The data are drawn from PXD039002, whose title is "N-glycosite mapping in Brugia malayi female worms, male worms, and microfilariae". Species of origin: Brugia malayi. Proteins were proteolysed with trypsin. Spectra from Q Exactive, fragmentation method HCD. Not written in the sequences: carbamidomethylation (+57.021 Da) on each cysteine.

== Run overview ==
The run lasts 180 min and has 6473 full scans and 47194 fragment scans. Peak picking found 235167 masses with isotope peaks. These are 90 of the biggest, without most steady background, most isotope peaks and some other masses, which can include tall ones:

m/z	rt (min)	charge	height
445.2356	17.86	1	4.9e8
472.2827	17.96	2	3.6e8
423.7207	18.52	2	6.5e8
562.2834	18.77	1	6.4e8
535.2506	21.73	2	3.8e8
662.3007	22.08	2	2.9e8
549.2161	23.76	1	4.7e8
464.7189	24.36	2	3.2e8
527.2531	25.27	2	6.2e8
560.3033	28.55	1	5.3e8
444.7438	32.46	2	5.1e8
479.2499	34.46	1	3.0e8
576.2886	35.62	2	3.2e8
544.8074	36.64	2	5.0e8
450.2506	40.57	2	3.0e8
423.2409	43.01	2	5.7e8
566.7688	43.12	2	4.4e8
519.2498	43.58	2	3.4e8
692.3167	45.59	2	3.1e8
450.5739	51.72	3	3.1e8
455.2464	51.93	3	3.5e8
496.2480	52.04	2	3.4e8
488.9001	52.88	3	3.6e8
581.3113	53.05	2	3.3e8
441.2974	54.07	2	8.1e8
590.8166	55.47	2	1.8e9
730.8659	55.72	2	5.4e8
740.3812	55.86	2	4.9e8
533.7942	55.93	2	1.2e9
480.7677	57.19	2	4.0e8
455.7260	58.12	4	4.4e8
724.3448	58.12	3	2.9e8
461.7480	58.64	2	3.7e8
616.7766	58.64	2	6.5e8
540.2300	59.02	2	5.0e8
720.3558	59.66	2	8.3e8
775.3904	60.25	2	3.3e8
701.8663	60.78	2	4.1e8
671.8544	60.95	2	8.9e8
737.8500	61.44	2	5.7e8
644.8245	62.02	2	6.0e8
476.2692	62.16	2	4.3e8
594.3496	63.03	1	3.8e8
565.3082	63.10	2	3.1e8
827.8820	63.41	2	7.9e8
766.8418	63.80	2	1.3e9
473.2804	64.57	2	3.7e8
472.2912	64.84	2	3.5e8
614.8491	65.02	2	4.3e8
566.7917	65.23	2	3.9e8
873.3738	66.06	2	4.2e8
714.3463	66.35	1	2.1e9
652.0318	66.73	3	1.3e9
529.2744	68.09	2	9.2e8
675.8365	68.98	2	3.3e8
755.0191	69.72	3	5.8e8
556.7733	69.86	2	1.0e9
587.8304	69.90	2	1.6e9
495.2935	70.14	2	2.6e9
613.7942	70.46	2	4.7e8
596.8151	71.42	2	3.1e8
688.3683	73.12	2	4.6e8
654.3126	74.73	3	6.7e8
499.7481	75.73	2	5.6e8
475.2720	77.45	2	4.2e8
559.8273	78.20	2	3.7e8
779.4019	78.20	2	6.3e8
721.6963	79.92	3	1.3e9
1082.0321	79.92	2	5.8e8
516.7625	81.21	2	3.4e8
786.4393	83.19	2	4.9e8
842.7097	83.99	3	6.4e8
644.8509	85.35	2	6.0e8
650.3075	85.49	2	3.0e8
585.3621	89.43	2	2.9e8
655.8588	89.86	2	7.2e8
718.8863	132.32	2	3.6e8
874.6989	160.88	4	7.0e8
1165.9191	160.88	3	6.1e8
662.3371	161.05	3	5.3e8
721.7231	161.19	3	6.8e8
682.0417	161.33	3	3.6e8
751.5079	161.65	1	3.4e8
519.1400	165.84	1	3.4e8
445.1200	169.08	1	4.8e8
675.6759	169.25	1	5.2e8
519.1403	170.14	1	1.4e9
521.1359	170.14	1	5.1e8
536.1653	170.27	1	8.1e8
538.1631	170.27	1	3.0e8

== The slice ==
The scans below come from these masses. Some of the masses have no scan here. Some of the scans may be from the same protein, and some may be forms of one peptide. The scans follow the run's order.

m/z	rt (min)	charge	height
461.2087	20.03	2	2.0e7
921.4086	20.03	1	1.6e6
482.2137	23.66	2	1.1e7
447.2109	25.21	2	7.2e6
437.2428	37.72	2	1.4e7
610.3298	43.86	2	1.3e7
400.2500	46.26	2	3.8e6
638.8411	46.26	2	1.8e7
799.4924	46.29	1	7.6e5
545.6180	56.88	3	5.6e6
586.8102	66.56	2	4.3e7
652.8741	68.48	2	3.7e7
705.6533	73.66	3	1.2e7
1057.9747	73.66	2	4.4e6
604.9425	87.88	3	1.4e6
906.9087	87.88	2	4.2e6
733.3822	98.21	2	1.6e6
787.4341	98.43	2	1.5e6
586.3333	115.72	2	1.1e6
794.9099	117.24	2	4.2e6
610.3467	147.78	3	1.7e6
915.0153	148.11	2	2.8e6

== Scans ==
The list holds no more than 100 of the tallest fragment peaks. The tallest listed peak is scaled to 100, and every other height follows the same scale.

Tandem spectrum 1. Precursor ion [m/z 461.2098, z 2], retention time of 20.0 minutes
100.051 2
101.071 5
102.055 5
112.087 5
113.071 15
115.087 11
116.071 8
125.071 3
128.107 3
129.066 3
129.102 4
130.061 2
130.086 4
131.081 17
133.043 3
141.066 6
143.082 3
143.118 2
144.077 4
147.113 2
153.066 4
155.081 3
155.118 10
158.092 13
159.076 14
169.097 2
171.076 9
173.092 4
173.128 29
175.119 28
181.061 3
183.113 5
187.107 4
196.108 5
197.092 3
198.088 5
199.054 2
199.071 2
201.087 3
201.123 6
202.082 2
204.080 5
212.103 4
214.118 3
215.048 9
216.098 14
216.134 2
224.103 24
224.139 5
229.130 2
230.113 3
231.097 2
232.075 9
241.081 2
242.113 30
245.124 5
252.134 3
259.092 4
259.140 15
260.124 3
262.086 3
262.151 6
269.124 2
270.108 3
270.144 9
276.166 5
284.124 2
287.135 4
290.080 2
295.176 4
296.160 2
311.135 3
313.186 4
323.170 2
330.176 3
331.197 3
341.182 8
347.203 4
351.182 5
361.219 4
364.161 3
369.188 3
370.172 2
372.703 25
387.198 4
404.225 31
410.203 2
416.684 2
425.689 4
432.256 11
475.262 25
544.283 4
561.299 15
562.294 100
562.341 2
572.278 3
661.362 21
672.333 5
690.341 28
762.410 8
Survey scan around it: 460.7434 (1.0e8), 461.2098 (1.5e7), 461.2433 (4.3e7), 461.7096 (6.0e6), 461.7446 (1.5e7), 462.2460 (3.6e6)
First choice: ACEEAVSR
Probability correct: 0.99
Alternative assignments: nothing close
What each peak is: 175.119 y1; 690.341 y6; 561.299 y5; 158.092 y1-17; 432.256 y4; 232.075 b2; 262.151 y2; 102.055 imm. E; 204.080 a2; 112.087 imm. R-17; 672.333 y6-18; 245.124 y2-17; 361.219 y3; 425.689 y7^2+; 133.043 imm. C(cam); 416.684 y7-18^2+
Another precursor seems to contribute: ASTVSAGATR (2+, m/z 460.74): 159.076 b2; 260.124 b3; 276.166 y2; 347.203 y3; 404.225 y4; 475.262 y5; 562.294 y6; 661.362 y7; 762.410 y8

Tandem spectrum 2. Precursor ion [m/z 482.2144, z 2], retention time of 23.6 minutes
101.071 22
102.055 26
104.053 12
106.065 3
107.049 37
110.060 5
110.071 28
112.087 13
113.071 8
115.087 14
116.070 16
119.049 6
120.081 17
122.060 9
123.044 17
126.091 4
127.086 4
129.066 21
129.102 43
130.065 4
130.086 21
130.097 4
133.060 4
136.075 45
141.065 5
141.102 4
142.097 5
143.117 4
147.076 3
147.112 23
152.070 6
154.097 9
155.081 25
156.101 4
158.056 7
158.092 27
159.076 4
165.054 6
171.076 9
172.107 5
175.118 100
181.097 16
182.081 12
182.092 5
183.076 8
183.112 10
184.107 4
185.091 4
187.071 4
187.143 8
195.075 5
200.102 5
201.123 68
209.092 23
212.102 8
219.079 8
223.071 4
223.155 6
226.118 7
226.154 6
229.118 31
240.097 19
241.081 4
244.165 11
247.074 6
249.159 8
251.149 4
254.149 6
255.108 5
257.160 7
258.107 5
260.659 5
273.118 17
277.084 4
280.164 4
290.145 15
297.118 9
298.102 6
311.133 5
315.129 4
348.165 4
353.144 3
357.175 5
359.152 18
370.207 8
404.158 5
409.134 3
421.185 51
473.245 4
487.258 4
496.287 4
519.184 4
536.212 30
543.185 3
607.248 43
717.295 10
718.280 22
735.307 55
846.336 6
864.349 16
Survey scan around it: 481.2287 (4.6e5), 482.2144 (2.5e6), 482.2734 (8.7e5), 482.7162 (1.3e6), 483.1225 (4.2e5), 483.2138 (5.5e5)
First choice: VEQADMDR
Probability correct: 0.99
Alternative assignments: nothing close
What each peak is: 175.118 y1; 201.123 a2; 735.307 y6; 421.185 y3; 607.248 y5; 229.118 b2; 536.212 y4; 158.092 y1-17; 102.055 imm. E; 101.071 imm. Q; 718.280 y6-17; 240.097 EQ-18 internal; 359.152 y6-18^2+; 273.118 y2-17; 864.349 y7; 290.145 y2; 112.087 imm. R-17; 104.053 imm. M; 717.295 y6-18; 219.079 DM-28 internal; 247.074 DM internal; 846.336 y7-18; 357.175 b3; 172.107 QA-28 internal; 404.158 y3-17; 200.102 QA internal; 258.107 EQ internal; 187.071 AD internal; 519.184 y4-17; 159.076 AD-28 internal; 315.129 QAD internal

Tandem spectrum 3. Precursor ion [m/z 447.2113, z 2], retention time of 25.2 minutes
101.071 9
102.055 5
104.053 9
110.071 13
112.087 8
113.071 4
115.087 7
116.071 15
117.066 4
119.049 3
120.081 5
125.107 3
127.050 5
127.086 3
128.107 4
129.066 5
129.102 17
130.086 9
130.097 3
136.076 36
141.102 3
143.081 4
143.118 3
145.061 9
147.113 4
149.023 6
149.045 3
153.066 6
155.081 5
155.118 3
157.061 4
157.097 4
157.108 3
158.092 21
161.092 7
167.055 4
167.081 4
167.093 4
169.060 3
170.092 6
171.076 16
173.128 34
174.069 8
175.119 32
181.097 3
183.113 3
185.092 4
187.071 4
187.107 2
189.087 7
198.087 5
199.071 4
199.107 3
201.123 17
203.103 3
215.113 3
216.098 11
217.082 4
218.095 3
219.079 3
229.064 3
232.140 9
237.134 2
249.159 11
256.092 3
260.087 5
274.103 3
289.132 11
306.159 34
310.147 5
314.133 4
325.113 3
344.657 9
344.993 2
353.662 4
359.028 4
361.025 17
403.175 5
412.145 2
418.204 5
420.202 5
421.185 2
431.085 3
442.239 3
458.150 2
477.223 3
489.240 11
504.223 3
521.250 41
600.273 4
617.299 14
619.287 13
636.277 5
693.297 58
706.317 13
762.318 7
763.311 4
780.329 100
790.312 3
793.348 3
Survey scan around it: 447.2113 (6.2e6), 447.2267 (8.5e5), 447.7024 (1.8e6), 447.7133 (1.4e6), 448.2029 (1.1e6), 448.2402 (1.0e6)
First choice: ISGDTNMR
Probability correct: 0.99
Alternative assignments: nothing close
What each peak is: 780.329 y7; 693.297 y6; 521.250 y4; 173.128 a2; 306.159 y2; 175.119 y1; 158.092 y1-17; 201.123 b2; 289.132 y2-17; 216.098 TN internal; 145.061 SG internal; 104.053 imm. M; 112.087 imm. R-17; 762.318 y7-18; 636.277 y5; 420.202 y3; 260.087 SGD internal; 403.175 y3-17; 198.087 TN-18 internal; 127.050 SG-18 internal; 217.082 DT internal; 117.066 SG-28 internal; 199.071 DT-18 internal; 157.108 y1-18; 183.113 b2-18; 256.092 GDT-18 internal; 504.223 y4-17; 274.103 GDT internal
Another precursor seems to contribute: TSSPTDMR (2+, m/z 447.70): 189.087 b2; 421.185 y3; 619.287 y5; 706.317 y6; 793.348 y7

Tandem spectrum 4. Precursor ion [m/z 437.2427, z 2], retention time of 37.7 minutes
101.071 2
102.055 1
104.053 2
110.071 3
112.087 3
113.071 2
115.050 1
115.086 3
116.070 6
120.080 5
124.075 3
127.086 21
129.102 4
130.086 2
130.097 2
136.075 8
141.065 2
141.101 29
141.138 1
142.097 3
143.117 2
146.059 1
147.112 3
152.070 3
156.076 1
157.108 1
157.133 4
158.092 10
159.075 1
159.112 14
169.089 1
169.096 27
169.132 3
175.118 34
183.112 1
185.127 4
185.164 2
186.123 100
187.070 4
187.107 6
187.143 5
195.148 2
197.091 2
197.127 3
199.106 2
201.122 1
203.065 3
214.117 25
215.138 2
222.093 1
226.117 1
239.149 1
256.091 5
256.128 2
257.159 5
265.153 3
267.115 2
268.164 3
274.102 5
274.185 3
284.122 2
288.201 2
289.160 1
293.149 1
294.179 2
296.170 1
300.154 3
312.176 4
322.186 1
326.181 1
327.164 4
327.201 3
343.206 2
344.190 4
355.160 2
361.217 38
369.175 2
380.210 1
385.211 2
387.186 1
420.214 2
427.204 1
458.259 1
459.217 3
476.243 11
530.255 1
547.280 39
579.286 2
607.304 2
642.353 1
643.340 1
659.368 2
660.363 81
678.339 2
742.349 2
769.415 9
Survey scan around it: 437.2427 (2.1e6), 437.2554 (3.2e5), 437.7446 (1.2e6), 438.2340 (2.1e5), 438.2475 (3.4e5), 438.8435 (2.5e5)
First choice: NVIADSVR
Probability correct: 0.99
Alternative assignments: nothing close
What each peak is: 186.123 a2; 660.363 y6; 547.280 y5; 361.217 y3; 175.118 y1; 169.096 SV-18 internal; 214.117 b2; 159.112 SV-28 internal; 476.243 y4; 158.092 y1-17; 187.107 SV internal; 274.102 ADS internal; 257.159 y2-17; 256.091 ADS-18 internal; 185.127 IA internal; 157.133 IA-28 internal; 344.190 y3-17; 187.070 AD internal; 112.087 imm. R-17; 300.154 IAD internal; 274.185 y2; 203.065 DS internal; 459.217 y4-17; 327.201 b3; 197.091 b2-17; 343.206 y3-18; 530.255 y5-17; 387.186 IADS internal; 159.075 AD-28 internal; 642.353 y6-18; 643.340 y6-17; 157.108 y1-18

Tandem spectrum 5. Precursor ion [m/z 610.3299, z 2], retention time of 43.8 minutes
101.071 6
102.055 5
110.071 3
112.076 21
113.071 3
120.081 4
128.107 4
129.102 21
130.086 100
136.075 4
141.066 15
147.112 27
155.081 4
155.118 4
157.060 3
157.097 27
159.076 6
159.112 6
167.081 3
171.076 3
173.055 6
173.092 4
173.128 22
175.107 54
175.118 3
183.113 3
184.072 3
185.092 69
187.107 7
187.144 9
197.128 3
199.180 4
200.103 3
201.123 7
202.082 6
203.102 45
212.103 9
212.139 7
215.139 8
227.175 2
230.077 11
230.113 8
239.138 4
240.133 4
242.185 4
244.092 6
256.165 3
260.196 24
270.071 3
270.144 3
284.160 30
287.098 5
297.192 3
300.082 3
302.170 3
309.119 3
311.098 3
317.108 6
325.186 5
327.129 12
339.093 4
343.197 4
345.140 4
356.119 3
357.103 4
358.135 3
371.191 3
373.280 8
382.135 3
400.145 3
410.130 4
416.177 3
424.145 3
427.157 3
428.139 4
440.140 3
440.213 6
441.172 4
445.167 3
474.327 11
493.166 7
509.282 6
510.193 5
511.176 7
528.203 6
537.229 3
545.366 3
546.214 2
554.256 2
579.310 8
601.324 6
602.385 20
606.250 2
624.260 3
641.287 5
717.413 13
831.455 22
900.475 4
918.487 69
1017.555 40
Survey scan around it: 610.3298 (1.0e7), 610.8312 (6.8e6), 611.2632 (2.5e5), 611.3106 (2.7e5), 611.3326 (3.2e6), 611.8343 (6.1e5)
First choice: TTVSNDGATILK
Probability correct: 0.99
Alternative assignments: nothing close
What each peak is: 130.086 y1-17; 185.092 b2-18; 918.487 y9; 175.107 a2; 203.102 b2; 1017.555 y10; 284.160 b3-18; 147.112 y1; 260.196 y2; 173.128 TV-28 internal; 831.455 y8; 129.102 y1-18; 602.385 y6; 717.413 y7; 474.327 y4; 230.077 ND internal; 187.144 TI-28 internal; 212.103 GAT-18 internal; 215.139 TI internal; 230.113 GAT internal; 373.280 y3; 187.107 VS internal; 201.123 TV internal; 159.112 VS-28 internal; 317.108 SND internal; 202.082 SN internal; 173.055 DG internal; 509.282 y10^2+; 601.324 p-18^2+; 244.092 DGA internal; 287.098 NDG internal; 343.197 GATI internal; 155.081 AT-18 internal; 173.092 AT internal; 345.140 DGAT internal; 199.180 IL-28 internal; 242.185 y2-18; 900.475 y9-18; 183.113 TV-18 internal; 197.128 TI-18 internal; 302.170 b3; 545.366 y5; 184.072 SN-18 internal; 358.135 NDGA internal; 416.177 VSND internal; 371.191 b4-18; 227.175 IL internal

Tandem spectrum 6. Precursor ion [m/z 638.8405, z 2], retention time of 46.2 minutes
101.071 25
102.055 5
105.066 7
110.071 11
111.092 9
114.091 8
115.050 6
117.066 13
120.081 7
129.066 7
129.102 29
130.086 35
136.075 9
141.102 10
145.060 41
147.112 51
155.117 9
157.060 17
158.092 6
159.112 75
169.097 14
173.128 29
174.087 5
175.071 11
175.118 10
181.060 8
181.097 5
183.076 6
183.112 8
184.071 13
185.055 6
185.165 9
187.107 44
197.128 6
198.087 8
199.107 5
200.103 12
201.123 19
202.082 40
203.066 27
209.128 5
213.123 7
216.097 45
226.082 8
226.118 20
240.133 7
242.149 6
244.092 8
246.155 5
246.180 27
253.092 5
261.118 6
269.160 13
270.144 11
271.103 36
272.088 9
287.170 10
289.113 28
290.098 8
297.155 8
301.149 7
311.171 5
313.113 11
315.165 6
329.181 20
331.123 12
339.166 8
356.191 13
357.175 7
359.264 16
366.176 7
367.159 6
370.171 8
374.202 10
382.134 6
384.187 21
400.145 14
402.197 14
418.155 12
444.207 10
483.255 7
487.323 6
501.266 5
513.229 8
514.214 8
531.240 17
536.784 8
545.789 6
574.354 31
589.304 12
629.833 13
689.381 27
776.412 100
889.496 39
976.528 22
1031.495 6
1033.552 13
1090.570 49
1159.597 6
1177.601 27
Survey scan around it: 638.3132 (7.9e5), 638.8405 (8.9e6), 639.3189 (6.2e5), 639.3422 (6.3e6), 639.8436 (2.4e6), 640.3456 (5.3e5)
First choice: VSGGSLSDSQLVK
Probability correct: 0.99
Alternative assignments: nothing close
What each peak is: 776.412 y7; 159.112 a2; 147.112 y1; 1090.570 y11; 216.097 SQ internal; 187.107 b2; 145.060 SG internal; 202.082 SGG internal; 889.496 y8; 130.086 y1-17; 574.354 y5; 129.102 y1-18; 173.128 SL-28 internal; 289.113 SGGS internal; 1177.601 y12; 246.180 y2; 203.066 SD internal; 689.381 y6; 101.071 imm. Q; 976.528 y9; 329.181 SQL internal; 226.118 b3-18; 201.123 SL internal; 359.264 y3; 169.097 b2-18; 184.071 SGG-18 internal; 117.066 SG-28 internal; 1033.552 y10; 629.833 p-18^2+; 418.155 SDSQ internal; 589.304 y12^2+; 331.123 DSQ internal; 313.113 DSQ-18 internal; 175.071 SD-28 internal; 444.207 DSQL internal; 272.088 SDS-18 internal; 198.087 SQ-18 internal; 370.171 b5-18; 536.784 y11-18^2+; 183.112 SL-18 internal; 290.098 SDS internal; 483.255 b6-18; 301.149 b4; 115.050 GG internal; 315.165 GGSL internal; 1031.495 b11; 242.149 QL internal; 1159.597 y12-18; 487.323 y4; 185.055 SD-18 internal; 545.789 y11^2+; 501.266 b6; 311.171 SQL-18 internal

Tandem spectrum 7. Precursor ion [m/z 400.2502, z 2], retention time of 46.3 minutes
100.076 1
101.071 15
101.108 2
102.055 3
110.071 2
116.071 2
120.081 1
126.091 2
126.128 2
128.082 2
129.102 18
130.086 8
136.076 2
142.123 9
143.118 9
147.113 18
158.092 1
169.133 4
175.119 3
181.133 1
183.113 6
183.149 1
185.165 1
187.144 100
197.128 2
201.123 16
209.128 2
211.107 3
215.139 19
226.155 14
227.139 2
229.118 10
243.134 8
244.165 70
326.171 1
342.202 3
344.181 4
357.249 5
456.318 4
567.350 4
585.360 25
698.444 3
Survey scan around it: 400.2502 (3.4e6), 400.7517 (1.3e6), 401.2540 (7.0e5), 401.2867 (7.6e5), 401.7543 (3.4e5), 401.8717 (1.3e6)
First choice: TLEVIPK
Probability correct: 0.99
Alternative assignments: nothing close
What each peak is: 187.144 a2; 244.165 y2; 585.360 y5; 215.139 b2; 129.102 y1-18; 147.113 y1; 201.123 EV-28 internal; 226.155 y2-18; 229.118 EV internal; 130.086 y1-17; 243.134 LE internal; 357.249 y3; 456.318 y4; 567.350 y5-18; 344.181 b3; 342.202 LEV internal; 211.107 EV-18 internal; 698.444 y6; 102.055 imm. E; 197.128 b2-18; 101.108 imm. K; 227.139 y2-17; 326.171 b3-18

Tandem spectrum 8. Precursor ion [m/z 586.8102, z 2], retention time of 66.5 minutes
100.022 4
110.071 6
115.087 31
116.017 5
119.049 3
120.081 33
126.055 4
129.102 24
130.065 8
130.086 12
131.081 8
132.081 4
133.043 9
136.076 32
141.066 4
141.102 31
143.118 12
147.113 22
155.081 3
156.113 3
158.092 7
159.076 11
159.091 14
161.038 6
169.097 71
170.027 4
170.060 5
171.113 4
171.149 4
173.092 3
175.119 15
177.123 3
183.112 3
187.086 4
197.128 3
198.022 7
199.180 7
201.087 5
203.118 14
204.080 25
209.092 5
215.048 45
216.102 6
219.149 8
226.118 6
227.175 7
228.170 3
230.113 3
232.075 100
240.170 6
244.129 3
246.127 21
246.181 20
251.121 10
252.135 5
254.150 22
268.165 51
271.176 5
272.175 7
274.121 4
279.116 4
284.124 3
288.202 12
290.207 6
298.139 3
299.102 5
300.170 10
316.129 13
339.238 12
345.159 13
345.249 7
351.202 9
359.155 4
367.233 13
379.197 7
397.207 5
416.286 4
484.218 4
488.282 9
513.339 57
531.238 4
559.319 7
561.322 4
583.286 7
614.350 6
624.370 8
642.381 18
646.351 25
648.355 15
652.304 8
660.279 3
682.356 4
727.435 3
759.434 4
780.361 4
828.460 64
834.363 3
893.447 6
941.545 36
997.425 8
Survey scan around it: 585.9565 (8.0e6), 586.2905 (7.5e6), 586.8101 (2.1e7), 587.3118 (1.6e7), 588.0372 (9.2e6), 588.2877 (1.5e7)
First choice: ACIWEPAVVK
Probability correct: 0.99
Alternative assignments: nothing close
What each peak is: 232.075 b2; 828.460 y7; 513.339 y5; 268.165 PAV internal; 941.545 y8; 204.080 a2; 129.102 y1-18; 147.113 y1; 246.181 y2; 642.381 y6; 159.091 imm. W; 345.159 b3; 367.233 PAVV internal; 130.086 y1-17; 133.043 imm. C(cam); 624.370 y6-18; 345.249 y3; 397.207 EPAV internal; 531.238 b4; 416.286 y4; 484.218 WEPA internal; 298.139 EPA internal; 228.170 y2-18; 660.279 b5

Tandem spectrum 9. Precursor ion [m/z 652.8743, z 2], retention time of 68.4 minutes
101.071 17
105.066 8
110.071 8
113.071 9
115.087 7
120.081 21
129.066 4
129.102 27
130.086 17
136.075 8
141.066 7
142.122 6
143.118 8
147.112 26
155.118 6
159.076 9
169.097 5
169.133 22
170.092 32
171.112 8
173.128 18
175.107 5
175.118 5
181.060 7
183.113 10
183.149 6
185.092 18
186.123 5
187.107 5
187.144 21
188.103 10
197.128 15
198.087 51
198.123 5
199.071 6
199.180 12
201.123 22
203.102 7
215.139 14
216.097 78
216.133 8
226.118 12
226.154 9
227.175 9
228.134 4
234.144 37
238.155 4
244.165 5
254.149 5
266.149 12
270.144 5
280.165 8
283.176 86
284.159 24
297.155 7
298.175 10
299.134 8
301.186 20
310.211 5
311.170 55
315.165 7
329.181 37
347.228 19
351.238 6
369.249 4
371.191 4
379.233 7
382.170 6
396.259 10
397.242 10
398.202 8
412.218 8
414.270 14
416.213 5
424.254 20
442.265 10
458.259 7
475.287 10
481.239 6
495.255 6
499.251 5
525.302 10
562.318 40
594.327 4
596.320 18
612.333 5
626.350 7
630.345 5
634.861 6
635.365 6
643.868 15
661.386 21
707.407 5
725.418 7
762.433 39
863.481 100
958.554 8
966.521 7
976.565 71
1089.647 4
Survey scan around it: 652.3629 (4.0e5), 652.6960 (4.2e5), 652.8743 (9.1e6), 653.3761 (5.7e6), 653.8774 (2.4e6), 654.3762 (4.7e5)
First choice: GGTILTTVSQISK
Probability correct: 0.99
Alternative assignments: nothing close
What each peak is: 863.481 y8; 216.097 b3; 976.565 y9; 311.170 b4-18; 198.087 b3-18; 562.318 y5; 762.433 y7; 329.181 b4; 234.144 y2; 129.102 y1-18; 147.112 y1; 201.123 TV internal; 661.386 y6; 187.144 TI-28 internal; 424.254 b5-18; 301.186 a4; 347.228 y3; 173.128 TV-28 internal; 185.092 TT-18 internal; 130.086 y1-17; 101.071 imm. Q; 197.128 TI-18 internal; 643.868 p-18^2+; 215.139 TI internal; 414.270 a5; 199.180 IL-28 internal; 183.113 TV-18 internal; 442.265 b5; 525.302 b6-18; 475.287 y4; 188.103 a3; 227.175 IL internal; 159.076 GT internal; 216.133 y2-18; 958.554 y9-18; 141.066 GT-18 internal; 297.155 VSQ-18 internal; 203.102 TT internal; 626.350 b7-18; 315.165 VSQ internal; 725.418 b8-18; 458.259 y4-17; 187.107 VS internal; 175.107 TT-28 internal; 169.097 VS-18 internal; 416.213 TVSQ internal; 1089.647 y10

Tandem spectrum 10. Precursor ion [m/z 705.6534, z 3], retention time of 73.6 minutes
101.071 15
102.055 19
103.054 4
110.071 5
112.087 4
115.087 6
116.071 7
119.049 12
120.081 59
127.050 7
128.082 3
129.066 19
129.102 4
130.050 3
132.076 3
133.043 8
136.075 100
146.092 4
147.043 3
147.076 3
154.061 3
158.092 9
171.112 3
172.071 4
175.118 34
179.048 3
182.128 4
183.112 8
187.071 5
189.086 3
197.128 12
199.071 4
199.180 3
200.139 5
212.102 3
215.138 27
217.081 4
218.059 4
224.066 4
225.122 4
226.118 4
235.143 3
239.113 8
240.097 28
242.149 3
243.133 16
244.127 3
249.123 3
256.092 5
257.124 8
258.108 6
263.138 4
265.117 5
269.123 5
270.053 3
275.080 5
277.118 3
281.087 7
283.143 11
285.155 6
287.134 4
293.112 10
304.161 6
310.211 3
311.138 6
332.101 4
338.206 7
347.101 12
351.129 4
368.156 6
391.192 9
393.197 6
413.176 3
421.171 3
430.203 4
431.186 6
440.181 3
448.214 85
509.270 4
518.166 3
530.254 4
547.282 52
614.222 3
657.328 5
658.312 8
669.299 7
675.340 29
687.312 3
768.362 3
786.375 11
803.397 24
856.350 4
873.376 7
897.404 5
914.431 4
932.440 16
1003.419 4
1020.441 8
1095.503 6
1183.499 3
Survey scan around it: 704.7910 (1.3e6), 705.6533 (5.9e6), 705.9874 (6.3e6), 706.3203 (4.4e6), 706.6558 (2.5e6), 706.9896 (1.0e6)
First choice: ELLGNCGEFYEQQVGSER
Probability correct: 0.99
Alternative assignments: nothing close
What each peak is: 136.075 imm. Y; 448.214 y4; 120.081 imm. F; 547.282 y5; 175.118 y1; 675.340 y6; 240.097 EQ-18 internal; 215.138 a2; 803.397 y7; 102.055 a1; 932.440 y8; 243.133 b2; 101.071 imm. Q; 347.101 CGE internal; 786.375 y7-17; 283.143 FY-28 internal; 293.112 YE internal; 391.192 y3; 158.092 y1-17; 1020.441 b9; 658.312 y6-17; 133.043 imm. C(cam); 257.124 QQ internal; 338.206 b3-18; 669.299 b6-18; 873.376 b8; 304.161 y2; 258.108 EQ internal; 393.197 y7-18^2+; 285.155 LGN internal; 431.186 y4-17; 311.138 FY internal; 1095.503 y9; 265.117 YE-28 internal; 657.328 y6-18; 187.071 GE internal; 275.080 NC internal; 332.101 GNC internal; 217.081 SE internal; 172.071 GN internal; 218.059 CG internal; 430.203 y4-18; 1003.419 b9-17; 199.071 SE-18 internal; 226.118 VGS-18 internal; 509.270 b5-18; 530.254 y5-17; 856.350 b8-17; 112.087 imm. R-17; 914.431 y8-18; 225.122 b2-18; 287.134 y2-17; 244.127 VGS internal; 421.171 YEQ internal; 171.112 LG internal; 277.118 EF internal; 440.181 EFY internal; 1183.499 b10; 249.123 EF-28 internal; 189.086 SE-28 internal; 687.312 b6

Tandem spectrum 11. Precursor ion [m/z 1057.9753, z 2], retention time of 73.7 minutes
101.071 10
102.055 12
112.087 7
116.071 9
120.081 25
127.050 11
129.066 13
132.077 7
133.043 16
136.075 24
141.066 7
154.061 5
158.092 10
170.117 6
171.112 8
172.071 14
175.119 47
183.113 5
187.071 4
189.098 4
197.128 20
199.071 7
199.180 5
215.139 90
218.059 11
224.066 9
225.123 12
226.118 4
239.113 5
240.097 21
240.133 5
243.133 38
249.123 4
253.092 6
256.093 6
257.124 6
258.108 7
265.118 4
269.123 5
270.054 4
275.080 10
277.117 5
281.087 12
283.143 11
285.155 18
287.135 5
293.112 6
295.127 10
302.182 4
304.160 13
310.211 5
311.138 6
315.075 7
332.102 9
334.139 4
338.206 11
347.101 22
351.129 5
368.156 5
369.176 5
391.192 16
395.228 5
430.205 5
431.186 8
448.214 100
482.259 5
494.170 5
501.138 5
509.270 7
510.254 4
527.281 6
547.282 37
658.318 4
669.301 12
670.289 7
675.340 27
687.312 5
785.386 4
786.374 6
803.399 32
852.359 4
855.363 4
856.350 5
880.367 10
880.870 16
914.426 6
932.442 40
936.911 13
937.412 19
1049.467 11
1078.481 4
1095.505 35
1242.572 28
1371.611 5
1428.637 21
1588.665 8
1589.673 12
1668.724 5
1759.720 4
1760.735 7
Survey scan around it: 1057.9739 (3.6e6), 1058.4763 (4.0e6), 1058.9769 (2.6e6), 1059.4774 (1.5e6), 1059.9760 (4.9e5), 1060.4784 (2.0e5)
The same neutral mass as scan 10, in a different charge state and at about the same time. Shared peaks include scan 10's y2, y3, y4, y5, y6, y7, y8 and y9.
First choice: ELLGNCGEFYEQQVGSER
Probability correct: 0.99
Alternative assignments: nothing close
What each peak is: 448.214 y4; 215.139 a2; 175.119 y1; 932.442 y8; 243.133 b2; 547.282 y5; 1095.505 y9; 803.399 y7; 1242.572 y10; 675.340 y6; 120.081 imm. F; 136.075 imm. Y; 347.101 CGE internal; 1428.637 y12; 240.097 EQ-18 internal; 937.412 y16^2+ 13C; 285.155 LGN internal; 880.870 y15^2+ 13C; 133.043 imm. C(cam); 391.192 y3; 172.071 GN internal; 936.911 y16^2+; 304.160 y2; 225.123 b2-18; 102.055 a1; 669.301 b6-18; 1589.673 y13 13C; 338.206 b3-18; 1049.467 p-17^2+; 218.059 CG internal; 283.143 FY-28 internal; 158.092 y1-17; 880.367 y15^2+; 101.071 imm. Q; 275.080 NC internal; 332.102 GNC internal; 1588.665 y13; 171.112 LG internal; 431.186 y4-17; 258.108 EQ internal; 112.087 imm. R-17; 1760.735 y15 13C; 670.289 b6-17; 509.270 b5-18; 786.374 y7-17; 311.138 FY internal; 293.112 YE internal; 527.281 b5; 914.426 y8-18; 257.124 QQ internal; 277.117 EF internal; 856.350 b8-17; 430.205 y4-18; 687.312 b6; 1371.611 y11; 395.228 b4-18; 494.170 CGEF internal; 287.135 y2-17; 334.139 GEF internal; 855.363 b8-18; 510.254 b5-17; 658.318 y6-17; 1759.720 y15; 265.118 YE-28 internal; 785.386 y7-18; 1078.481 y9-17; 187.071 GE internal; 249.123 EF-28 internal

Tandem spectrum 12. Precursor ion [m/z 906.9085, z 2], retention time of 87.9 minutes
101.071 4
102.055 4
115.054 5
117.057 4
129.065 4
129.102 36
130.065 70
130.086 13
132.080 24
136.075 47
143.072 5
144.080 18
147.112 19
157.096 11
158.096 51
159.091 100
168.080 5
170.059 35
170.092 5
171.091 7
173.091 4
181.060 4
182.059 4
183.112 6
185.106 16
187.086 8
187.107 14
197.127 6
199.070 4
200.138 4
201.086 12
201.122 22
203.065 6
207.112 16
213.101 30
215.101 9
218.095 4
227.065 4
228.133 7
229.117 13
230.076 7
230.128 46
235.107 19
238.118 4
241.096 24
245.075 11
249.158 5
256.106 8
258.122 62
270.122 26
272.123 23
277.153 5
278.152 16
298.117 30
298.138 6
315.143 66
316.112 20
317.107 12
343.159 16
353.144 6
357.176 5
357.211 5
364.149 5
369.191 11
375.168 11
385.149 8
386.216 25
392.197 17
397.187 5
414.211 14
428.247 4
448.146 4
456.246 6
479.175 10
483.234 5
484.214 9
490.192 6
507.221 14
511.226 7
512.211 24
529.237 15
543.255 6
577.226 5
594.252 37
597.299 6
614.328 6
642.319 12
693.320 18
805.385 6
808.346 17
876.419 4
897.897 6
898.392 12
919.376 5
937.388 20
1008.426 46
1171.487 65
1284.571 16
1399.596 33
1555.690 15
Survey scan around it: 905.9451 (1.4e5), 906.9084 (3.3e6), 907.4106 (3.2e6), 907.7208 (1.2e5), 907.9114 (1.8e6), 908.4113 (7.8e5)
First choice: WAGVDIYAEDVSDNMK
Probability correct: 0.99
Alternative assignments: nothing close
What each peak is: 159.091 imm. W; 315.143 b3; 1171.487 y10; 258.122 b2; 136.075 imm. Y; 230.128 a2; 1008.426 y9; 594.252 y5; 129.102 y1-18; 1399.596 y12; 386.216 a4; 272.123 GVD internal; 201.122 DI-28 internal; 316.112 AED internal; 937.388 y8; 235.107 YA internal; 147.112 y1; 693.320 y6; 392.197 y3; 808.346 y7; 207.112 YA-28 internal; 1284.571 y11; 343.159 AGVD internal; 278.152 y2; 1555.690 y14; 529.237 b5; 187.107 VS internal; 414.211 b4; 507.221 y4; 229.117 DI internal; 130.086 y1-17; 201.086 AE internal; 317.107 SDN internal; 642.319 b6; 898.392 p-17^2+; 375.168 y3-17; 157.096 GV internal; 245.075 ED internal; 479.175 YAED internal; 215.101 VD internal; 511.226 b5-18; 230.076 DN internal; 228.133 AGV internal; 805.385 b7; 897.897 p-18^2+; 203.065 SD internal; 490.192 y4-17; 614.328 a6; 577.226 y5-17; 364.149 YAE internal; 249.158 IY-28 internal; 919.376 y8-18; 277.153 IY internal; 129.065 AG internal; 227.065 ED-18 internal; 173.091 AE-28 internal; 101.071 AG-28 internal; 448.146 SDNM internal; 876.419 b8; 102.055 imm. E

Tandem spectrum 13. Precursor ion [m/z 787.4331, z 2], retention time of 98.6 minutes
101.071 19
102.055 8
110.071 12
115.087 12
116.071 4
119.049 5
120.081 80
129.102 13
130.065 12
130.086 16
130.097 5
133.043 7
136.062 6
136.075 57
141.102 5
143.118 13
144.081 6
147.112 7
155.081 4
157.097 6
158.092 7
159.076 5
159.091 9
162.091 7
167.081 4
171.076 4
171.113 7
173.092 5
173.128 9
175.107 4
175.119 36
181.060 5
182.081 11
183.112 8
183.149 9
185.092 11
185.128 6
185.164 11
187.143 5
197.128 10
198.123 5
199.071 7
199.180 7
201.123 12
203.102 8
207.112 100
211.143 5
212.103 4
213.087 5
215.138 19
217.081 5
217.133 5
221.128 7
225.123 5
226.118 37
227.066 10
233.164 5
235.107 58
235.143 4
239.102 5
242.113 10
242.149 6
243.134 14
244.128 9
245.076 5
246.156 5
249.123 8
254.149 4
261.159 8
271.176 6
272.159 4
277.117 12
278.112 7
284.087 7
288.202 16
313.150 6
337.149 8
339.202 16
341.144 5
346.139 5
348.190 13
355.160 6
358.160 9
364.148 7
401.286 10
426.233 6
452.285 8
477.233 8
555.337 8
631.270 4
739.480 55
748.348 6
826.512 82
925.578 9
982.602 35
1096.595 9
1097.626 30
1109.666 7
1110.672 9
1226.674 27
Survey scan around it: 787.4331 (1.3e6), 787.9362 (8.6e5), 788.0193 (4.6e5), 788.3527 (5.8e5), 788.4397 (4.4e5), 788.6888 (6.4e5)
First choice: SFIEDGVSPQLIIR
Probability correct: 0.99
Alternative assignments: nothing close
What each peak is: 207.112 a2; 826.512 y7; 120.081 imm. F; 235.107 b2; 739.480 y6; 226.118 PQ internal; 175.119 y1; 982.602 y9; 1097.626 y10; 1226.674 y11; 215.138 IE-28 internal; 101.071 imm. Q; 339.202 PQL internal; 288.202 y2; 243.134 IE internal; 129.102 GV-28 internal; 348.190 b3; 185.092 SP internal; 227.066 ED-18 internal; 401.286 y3; 244.128 GVS internal; 358.160 IED internal; 925.578 y8; 477.233 b4; 261.159 FI internal; 102.055 imm. E; 452.285 PQLI internal; 158.092 y1-17; 242.149 QL internal; 271.176 y2-17; 748.348 b7; 426.233 SPQL internal; 157.097 GV internal; 313.150 SPQ internal; 198.123 PQ-28 internal; 233.164 FI-28 internal; 245.076 ED internal; 225.123 IE-18 internal; 217.081 ED-28 internal; 167.081 SP-18 internal; 631.270 b6-18

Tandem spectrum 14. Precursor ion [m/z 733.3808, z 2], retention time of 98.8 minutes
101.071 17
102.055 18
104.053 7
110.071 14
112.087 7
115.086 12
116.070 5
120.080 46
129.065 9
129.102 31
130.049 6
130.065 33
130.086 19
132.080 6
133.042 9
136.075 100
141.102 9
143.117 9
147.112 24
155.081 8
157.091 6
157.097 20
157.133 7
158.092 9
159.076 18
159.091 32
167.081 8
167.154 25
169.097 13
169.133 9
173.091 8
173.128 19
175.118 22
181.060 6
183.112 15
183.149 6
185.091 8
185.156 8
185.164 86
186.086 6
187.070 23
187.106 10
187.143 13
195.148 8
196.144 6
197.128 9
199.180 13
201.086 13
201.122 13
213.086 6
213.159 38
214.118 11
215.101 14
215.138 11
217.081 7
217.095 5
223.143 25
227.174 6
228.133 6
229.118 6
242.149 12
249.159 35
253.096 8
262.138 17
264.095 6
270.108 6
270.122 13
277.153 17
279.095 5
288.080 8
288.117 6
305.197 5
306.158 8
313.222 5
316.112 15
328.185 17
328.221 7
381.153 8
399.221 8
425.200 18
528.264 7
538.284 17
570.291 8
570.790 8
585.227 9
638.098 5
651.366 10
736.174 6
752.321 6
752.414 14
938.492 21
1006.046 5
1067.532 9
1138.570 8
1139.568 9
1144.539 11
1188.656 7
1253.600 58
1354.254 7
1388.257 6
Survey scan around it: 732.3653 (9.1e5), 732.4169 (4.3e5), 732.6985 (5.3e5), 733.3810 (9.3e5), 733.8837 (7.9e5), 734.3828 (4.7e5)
First choice: IVDAEWTILYDK
Probability correct: 0.99
Alternative assignments: nothing close
What each peak is: 136.075 imm. Y; 185.164 a2; 1253.600 y10; 213.159 b2; 159.091 imm. W; 129.102 y1-18; 147.112 y1; 938.492 y7; 130.086 y1-17; 425.200 y3; 102.055 imm. E; 328.185 b3; 538.284 y4; 262.138 y2; 316.112 DAE internal; 752.414 y6; 651.366 y5; 1139.568 y9 13C; 1067.532 y8; 1138.570 y9; 195.148 b2-18; 399.221 b4; 328.221 TIL internal; 528.264 b5

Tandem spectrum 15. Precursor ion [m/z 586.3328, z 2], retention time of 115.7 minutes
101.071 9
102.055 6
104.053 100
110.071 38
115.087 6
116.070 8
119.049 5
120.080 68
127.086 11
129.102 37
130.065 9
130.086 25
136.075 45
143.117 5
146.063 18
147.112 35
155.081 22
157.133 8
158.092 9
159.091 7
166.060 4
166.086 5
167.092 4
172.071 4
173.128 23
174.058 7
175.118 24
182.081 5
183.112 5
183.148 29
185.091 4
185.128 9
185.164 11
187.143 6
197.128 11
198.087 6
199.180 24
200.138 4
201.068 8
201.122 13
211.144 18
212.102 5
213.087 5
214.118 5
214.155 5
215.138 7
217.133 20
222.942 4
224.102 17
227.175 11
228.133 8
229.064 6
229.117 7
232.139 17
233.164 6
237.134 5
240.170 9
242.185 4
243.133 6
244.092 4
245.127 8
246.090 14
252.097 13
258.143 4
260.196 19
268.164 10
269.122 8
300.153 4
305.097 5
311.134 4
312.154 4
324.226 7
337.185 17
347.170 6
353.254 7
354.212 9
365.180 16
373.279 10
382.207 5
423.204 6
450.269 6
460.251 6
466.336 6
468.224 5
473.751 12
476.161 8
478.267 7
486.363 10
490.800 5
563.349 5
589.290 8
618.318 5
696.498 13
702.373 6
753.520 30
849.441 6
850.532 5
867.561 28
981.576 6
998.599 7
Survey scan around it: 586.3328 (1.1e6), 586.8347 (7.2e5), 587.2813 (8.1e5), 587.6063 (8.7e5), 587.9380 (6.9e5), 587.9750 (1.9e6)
First choice: (+42.01)-MMNGPIILLK
Probability correct: 0.99
Alternative assignments: nothing close
What each peak is: 104.053 imm. M; 129.102 y1-18; 147.112 y1; 753.520 y7; 867.561 y8; 130.086 y1-17; 260.196 y2; 146.063 a1; 696.498 y6; 268.164 GPI internal; 373.279 y3; 486.363 y4; 476.161 b4; 269.122 NGP internal; 174.058 b1; 998.599 y9; 324.226 PII internal; 981.576 y9-17; 850.532 y8-17; 382.207 NGPI internal; 305.097 b2; 242.185 y2-18

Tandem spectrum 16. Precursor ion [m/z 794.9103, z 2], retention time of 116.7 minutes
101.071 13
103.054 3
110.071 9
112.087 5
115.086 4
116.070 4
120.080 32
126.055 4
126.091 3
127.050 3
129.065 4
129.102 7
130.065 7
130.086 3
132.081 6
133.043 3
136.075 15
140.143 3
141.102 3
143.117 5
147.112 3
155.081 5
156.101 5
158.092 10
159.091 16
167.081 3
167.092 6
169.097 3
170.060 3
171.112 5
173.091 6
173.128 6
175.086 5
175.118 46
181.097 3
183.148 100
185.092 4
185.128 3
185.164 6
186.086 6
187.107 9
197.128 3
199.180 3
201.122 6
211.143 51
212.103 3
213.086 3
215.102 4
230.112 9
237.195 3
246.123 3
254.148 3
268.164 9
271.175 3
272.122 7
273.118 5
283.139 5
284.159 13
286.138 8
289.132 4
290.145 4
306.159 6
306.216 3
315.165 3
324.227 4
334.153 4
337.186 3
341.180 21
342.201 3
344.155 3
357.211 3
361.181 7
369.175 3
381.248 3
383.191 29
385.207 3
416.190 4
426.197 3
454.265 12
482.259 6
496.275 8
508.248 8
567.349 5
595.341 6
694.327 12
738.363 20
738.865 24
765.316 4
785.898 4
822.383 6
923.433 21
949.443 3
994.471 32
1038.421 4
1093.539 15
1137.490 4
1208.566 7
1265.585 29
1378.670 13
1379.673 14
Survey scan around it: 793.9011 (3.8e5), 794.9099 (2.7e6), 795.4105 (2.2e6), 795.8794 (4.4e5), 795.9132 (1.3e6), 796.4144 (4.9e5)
First choice: LPIGDVATQWFADR
Probability correct: 0.99
Alternative assignments: nothing close
What each peak is: 183.148 a2; 211.143 b2; 175.118 y1; 994.471 y8; 120.080 imm. F; 383.191 PIGD internal; 1265.585 y11; 738.865 y13^2+ 13C; 923.433 y7; 738.363 y13^2+; 159.091 imm. W; 1093.539 y9; 1379.673 y12 13C; 101.071 imm. Q; 1378.670 y12; 694.327 y5; 158.092 y1-17; 187.107 DV-28 internal; 268.164 PIG internal; 230.112 TQ internal; 508.248 y4; 496.275 b5; 286.138 IGD internal; 272.122 GDV internal; 361.181 y3; 1208.566 y10; 595.341 b6; 822.383 y6; 482.259 PIGDV internal; 306.159 WF-28 internal; 173.091 AT internal; 171.112 IG internal; 112.087 imm. R-17; 143.117 IG-28 internal; 567.349 a6; 273.118 y2-17; 155.081 AT-18 internal; 334.153 WF internal; 215.102 DV internal; 290.145 y2; 785.898 p-18^2+; 416.190 TQW internal; 324.227 b3; 344.155 y3-17; 212.103 TQ-18 internal; 381.248 b4; 306.216 b3-18; 385.207 IGDV internal

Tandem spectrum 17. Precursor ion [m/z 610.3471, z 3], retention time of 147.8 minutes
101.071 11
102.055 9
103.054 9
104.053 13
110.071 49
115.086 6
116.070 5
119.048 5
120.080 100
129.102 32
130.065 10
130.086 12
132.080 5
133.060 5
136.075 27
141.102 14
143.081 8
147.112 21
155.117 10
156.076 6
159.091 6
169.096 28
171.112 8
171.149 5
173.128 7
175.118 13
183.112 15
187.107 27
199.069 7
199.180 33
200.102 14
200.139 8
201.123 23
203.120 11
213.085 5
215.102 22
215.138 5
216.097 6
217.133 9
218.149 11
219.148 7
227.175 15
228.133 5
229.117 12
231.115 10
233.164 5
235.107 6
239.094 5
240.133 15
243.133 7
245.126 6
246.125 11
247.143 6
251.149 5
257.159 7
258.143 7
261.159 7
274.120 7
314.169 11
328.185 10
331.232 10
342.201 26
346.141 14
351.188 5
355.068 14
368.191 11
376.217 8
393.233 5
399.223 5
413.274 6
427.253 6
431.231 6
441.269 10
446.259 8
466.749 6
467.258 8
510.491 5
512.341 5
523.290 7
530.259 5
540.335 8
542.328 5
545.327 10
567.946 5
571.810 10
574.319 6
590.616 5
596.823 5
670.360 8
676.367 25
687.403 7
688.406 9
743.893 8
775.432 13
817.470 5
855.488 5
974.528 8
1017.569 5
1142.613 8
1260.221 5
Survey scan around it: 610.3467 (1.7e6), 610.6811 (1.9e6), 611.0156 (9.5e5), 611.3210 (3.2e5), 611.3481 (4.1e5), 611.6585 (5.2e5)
First choice: LLDVVFPAAQVMVDIAK
Probability correct: 0.99
Alternative assignments: nothing close
What each peak is: 120.080 imm. F; 199.180 a2; 129.102 y1-18; 342.201 b3; 676.367 y6; 201.123 y2-17; 147.112 y1; 240.133 PAA internal; 227.175 b2; 346.141 MVD internal; 775.432 y7; 104.053 imm. M; 130.086 y1-17; 101.071 imm. Q; 218.149 y2; 368.191 PAAQ internal; 314.169 DVV internal; 331.232 y3; 571.810 y11^2+; 545.327 y5; 328.185 LDV internal; 441.269 b4; 446.259 y4; 200.139 y2-18; 1142.613 y11; 540.335 b5; 467.258 PAAQV internal; 974.528 y9; 687.403 b6; 523.290 y10^2+; 413.274 a4; 427.253 LDVV internal; 855.488 b8; 399.223 VDIA internal; 512.341 a5

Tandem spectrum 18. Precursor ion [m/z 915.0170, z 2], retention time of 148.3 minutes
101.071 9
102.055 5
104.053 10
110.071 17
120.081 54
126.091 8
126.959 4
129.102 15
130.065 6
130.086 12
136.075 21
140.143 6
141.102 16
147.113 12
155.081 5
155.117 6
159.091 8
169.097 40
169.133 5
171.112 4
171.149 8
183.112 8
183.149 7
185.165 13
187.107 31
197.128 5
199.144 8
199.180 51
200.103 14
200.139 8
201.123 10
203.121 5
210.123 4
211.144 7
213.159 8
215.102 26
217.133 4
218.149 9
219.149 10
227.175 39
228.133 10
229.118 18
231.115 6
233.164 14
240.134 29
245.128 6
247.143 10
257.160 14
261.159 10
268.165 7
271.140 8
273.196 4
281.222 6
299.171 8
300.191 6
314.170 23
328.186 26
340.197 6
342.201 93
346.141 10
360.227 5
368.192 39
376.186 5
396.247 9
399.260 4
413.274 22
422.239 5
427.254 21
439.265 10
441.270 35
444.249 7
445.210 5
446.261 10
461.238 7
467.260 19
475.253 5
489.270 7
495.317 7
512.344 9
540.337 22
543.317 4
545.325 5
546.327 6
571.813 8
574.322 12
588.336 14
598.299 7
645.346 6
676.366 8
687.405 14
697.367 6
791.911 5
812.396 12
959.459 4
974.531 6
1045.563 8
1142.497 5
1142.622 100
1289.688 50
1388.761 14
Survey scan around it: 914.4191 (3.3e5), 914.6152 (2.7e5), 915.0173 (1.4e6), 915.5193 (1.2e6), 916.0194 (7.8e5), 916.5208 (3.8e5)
The same neutral mass as scan 17, at another charge. The peaks in common include that scan's y1, y2, y4, y5, y6, y9, y11 and y11^2+.
First choice: LLDVVFPAAQVMVDIAK
Probability correct: 0.99
Alternative assignments: nothing close
What each peak is: 1142.622 y11; 342.201 b3; 120.081 imm. F; 199.180 a2; 1289.688 y12; 169.097 PA internal; 368.192 PAAQ internal; 227.175 b2; 441.270 b4; 187.107 DV-28 internal; 240.134 PAA internal; 328.186 LDV internal; 215.102 DV internal; 314.170 DVV internal; 540.337 b5; 413.274 a4; 427.254 LDVV internal; 467.260 PAAQV internal; 229.118 LD internal; 141.102 PA-28 internal; 129.102 y1-18; 200.103 AQ internal; 687.405 b6; 1388.761 y13; 147.113 y1; 130.086 y1-17; 346.141 MVD internal; 201.123 y2-17; 219.149 VF-28 internal; 228.133 QV internal; 446.261 y4; 247.143 VF internal; 104.053 imm. M; 512.344 a5; 218.149 y2; 101.071 imm. Q; 1045.563 y10; 299.171 AQV internal; 676.366 y6; 571.813 y11^2+; 200.139 y2-18; 171.149 VV-28 internal; 199.144 VV internal; 271.140 AAQ internal; 598.299 PAAQVM internal; 461.238 DVVF internal; 645.346 y12^2+; 231.115 VM internal; 245.128 FP internal; 974.531 y9; 203.121 VM-28 internal; 445.210 VMVD internal; 545.325 y5; 217.133 FP-28 internal

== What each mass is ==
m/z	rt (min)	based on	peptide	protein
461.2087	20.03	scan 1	ACEEAVSR	T-complex protein 1 subunit eta (A0A8L7SQF4)
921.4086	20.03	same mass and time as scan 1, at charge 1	ACEEAVSR	T-complex protein 1 subunit eta (A0A8L7SQF4)
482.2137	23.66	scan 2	VEQADMDR	T-complex protein 1 subunit eta (A0A8L7SQF4)
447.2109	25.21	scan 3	ISGDTNMR	T-complex protein 1 subunit eta (A0A8L7SQF4)
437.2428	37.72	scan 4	NVIADSVR	T-complex protein 1 subunit eta (A0A8L7SQF4)
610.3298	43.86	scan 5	TTVSNDGATILK	T-complex protein 1 subunit eta (A0A8L7SQF4)
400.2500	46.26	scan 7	TLEVIPK	T-complex protein 1 subunit eta (A0A8L7SQF4)
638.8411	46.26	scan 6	VSGGSLSDSQLVK	T-complex protein 1 subunit eta (A0A8L7SQF4)
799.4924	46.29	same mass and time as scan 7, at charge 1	TLEVIPK	T-complex protein 1 subunit eta (A0A8L7SQF4)
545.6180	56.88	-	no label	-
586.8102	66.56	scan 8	ACIWEPAVVK	T-complex protein 1 subunit eta (A0A8L7SQF4)
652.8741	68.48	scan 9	GGTILTTVSQISK	T-complex protein 1 subunit eta (A0A8L7SQF4)
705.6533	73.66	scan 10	ELLGNCGEFYEQQVGSER	T-complex protein 1 subunit eta (A0A8L7SQF4)
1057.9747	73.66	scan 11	ELLGNCGEFYEQQVGSER	T-complex protein 1 subunit eta (A0A8L7SQF4)
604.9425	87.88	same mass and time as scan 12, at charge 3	WAGVDIYAEDVSDNMK	T-complex protein 1 subunit eta (A0A8L7SQF4)
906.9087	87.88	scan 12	WAGVDIYAEDVSDNMK	T-complex protein 1 subunit eta (A0A8L7SQF4)
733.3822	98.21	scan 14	IVDAEWTILYDK	T-complex protein 1 subunit eta (A0A8L7SQF4)
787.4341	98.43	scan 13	SFIEDGVSPQLIIR	T-complex protein 1 subunit eta (A0A8L7SQF4)
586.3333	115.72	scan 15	(+42.01)-MMNGPIILLK	T-complex protein 1 subunit eta (A0A8L7SQF4)
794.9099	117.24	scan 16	LPIGDVATQWFADR	T-complex protein 1 subunit eta (A0A8L7SQF4)
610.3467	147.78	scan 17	LLDVVFPAAQVMVDIAK	T-complex protein 1 subunit eta (A0A8L7SQF4)
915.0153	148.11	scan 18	LLDVVFPAAQVMVDIAK	T-complex protein 1 subunit eta (A0A8L7SQF4)

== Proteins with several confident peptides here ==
- Scans 1, 2, 3, 4, 5, 6, 7, 8, 9, 10, 11, 12, 13, 14, 15, 16, 17 and 18: 16 peptides of T-complex protein 1 subunit eta (Bm1_22985, A0A8L7SQF4). These scans cover residues 1-10, 30-37, 56-84, 110-123, 128-135, 143-150, 198-210, 264-275, 291-304, 312-319, 325-355, 439-445 and 472-497 of its 532 residues.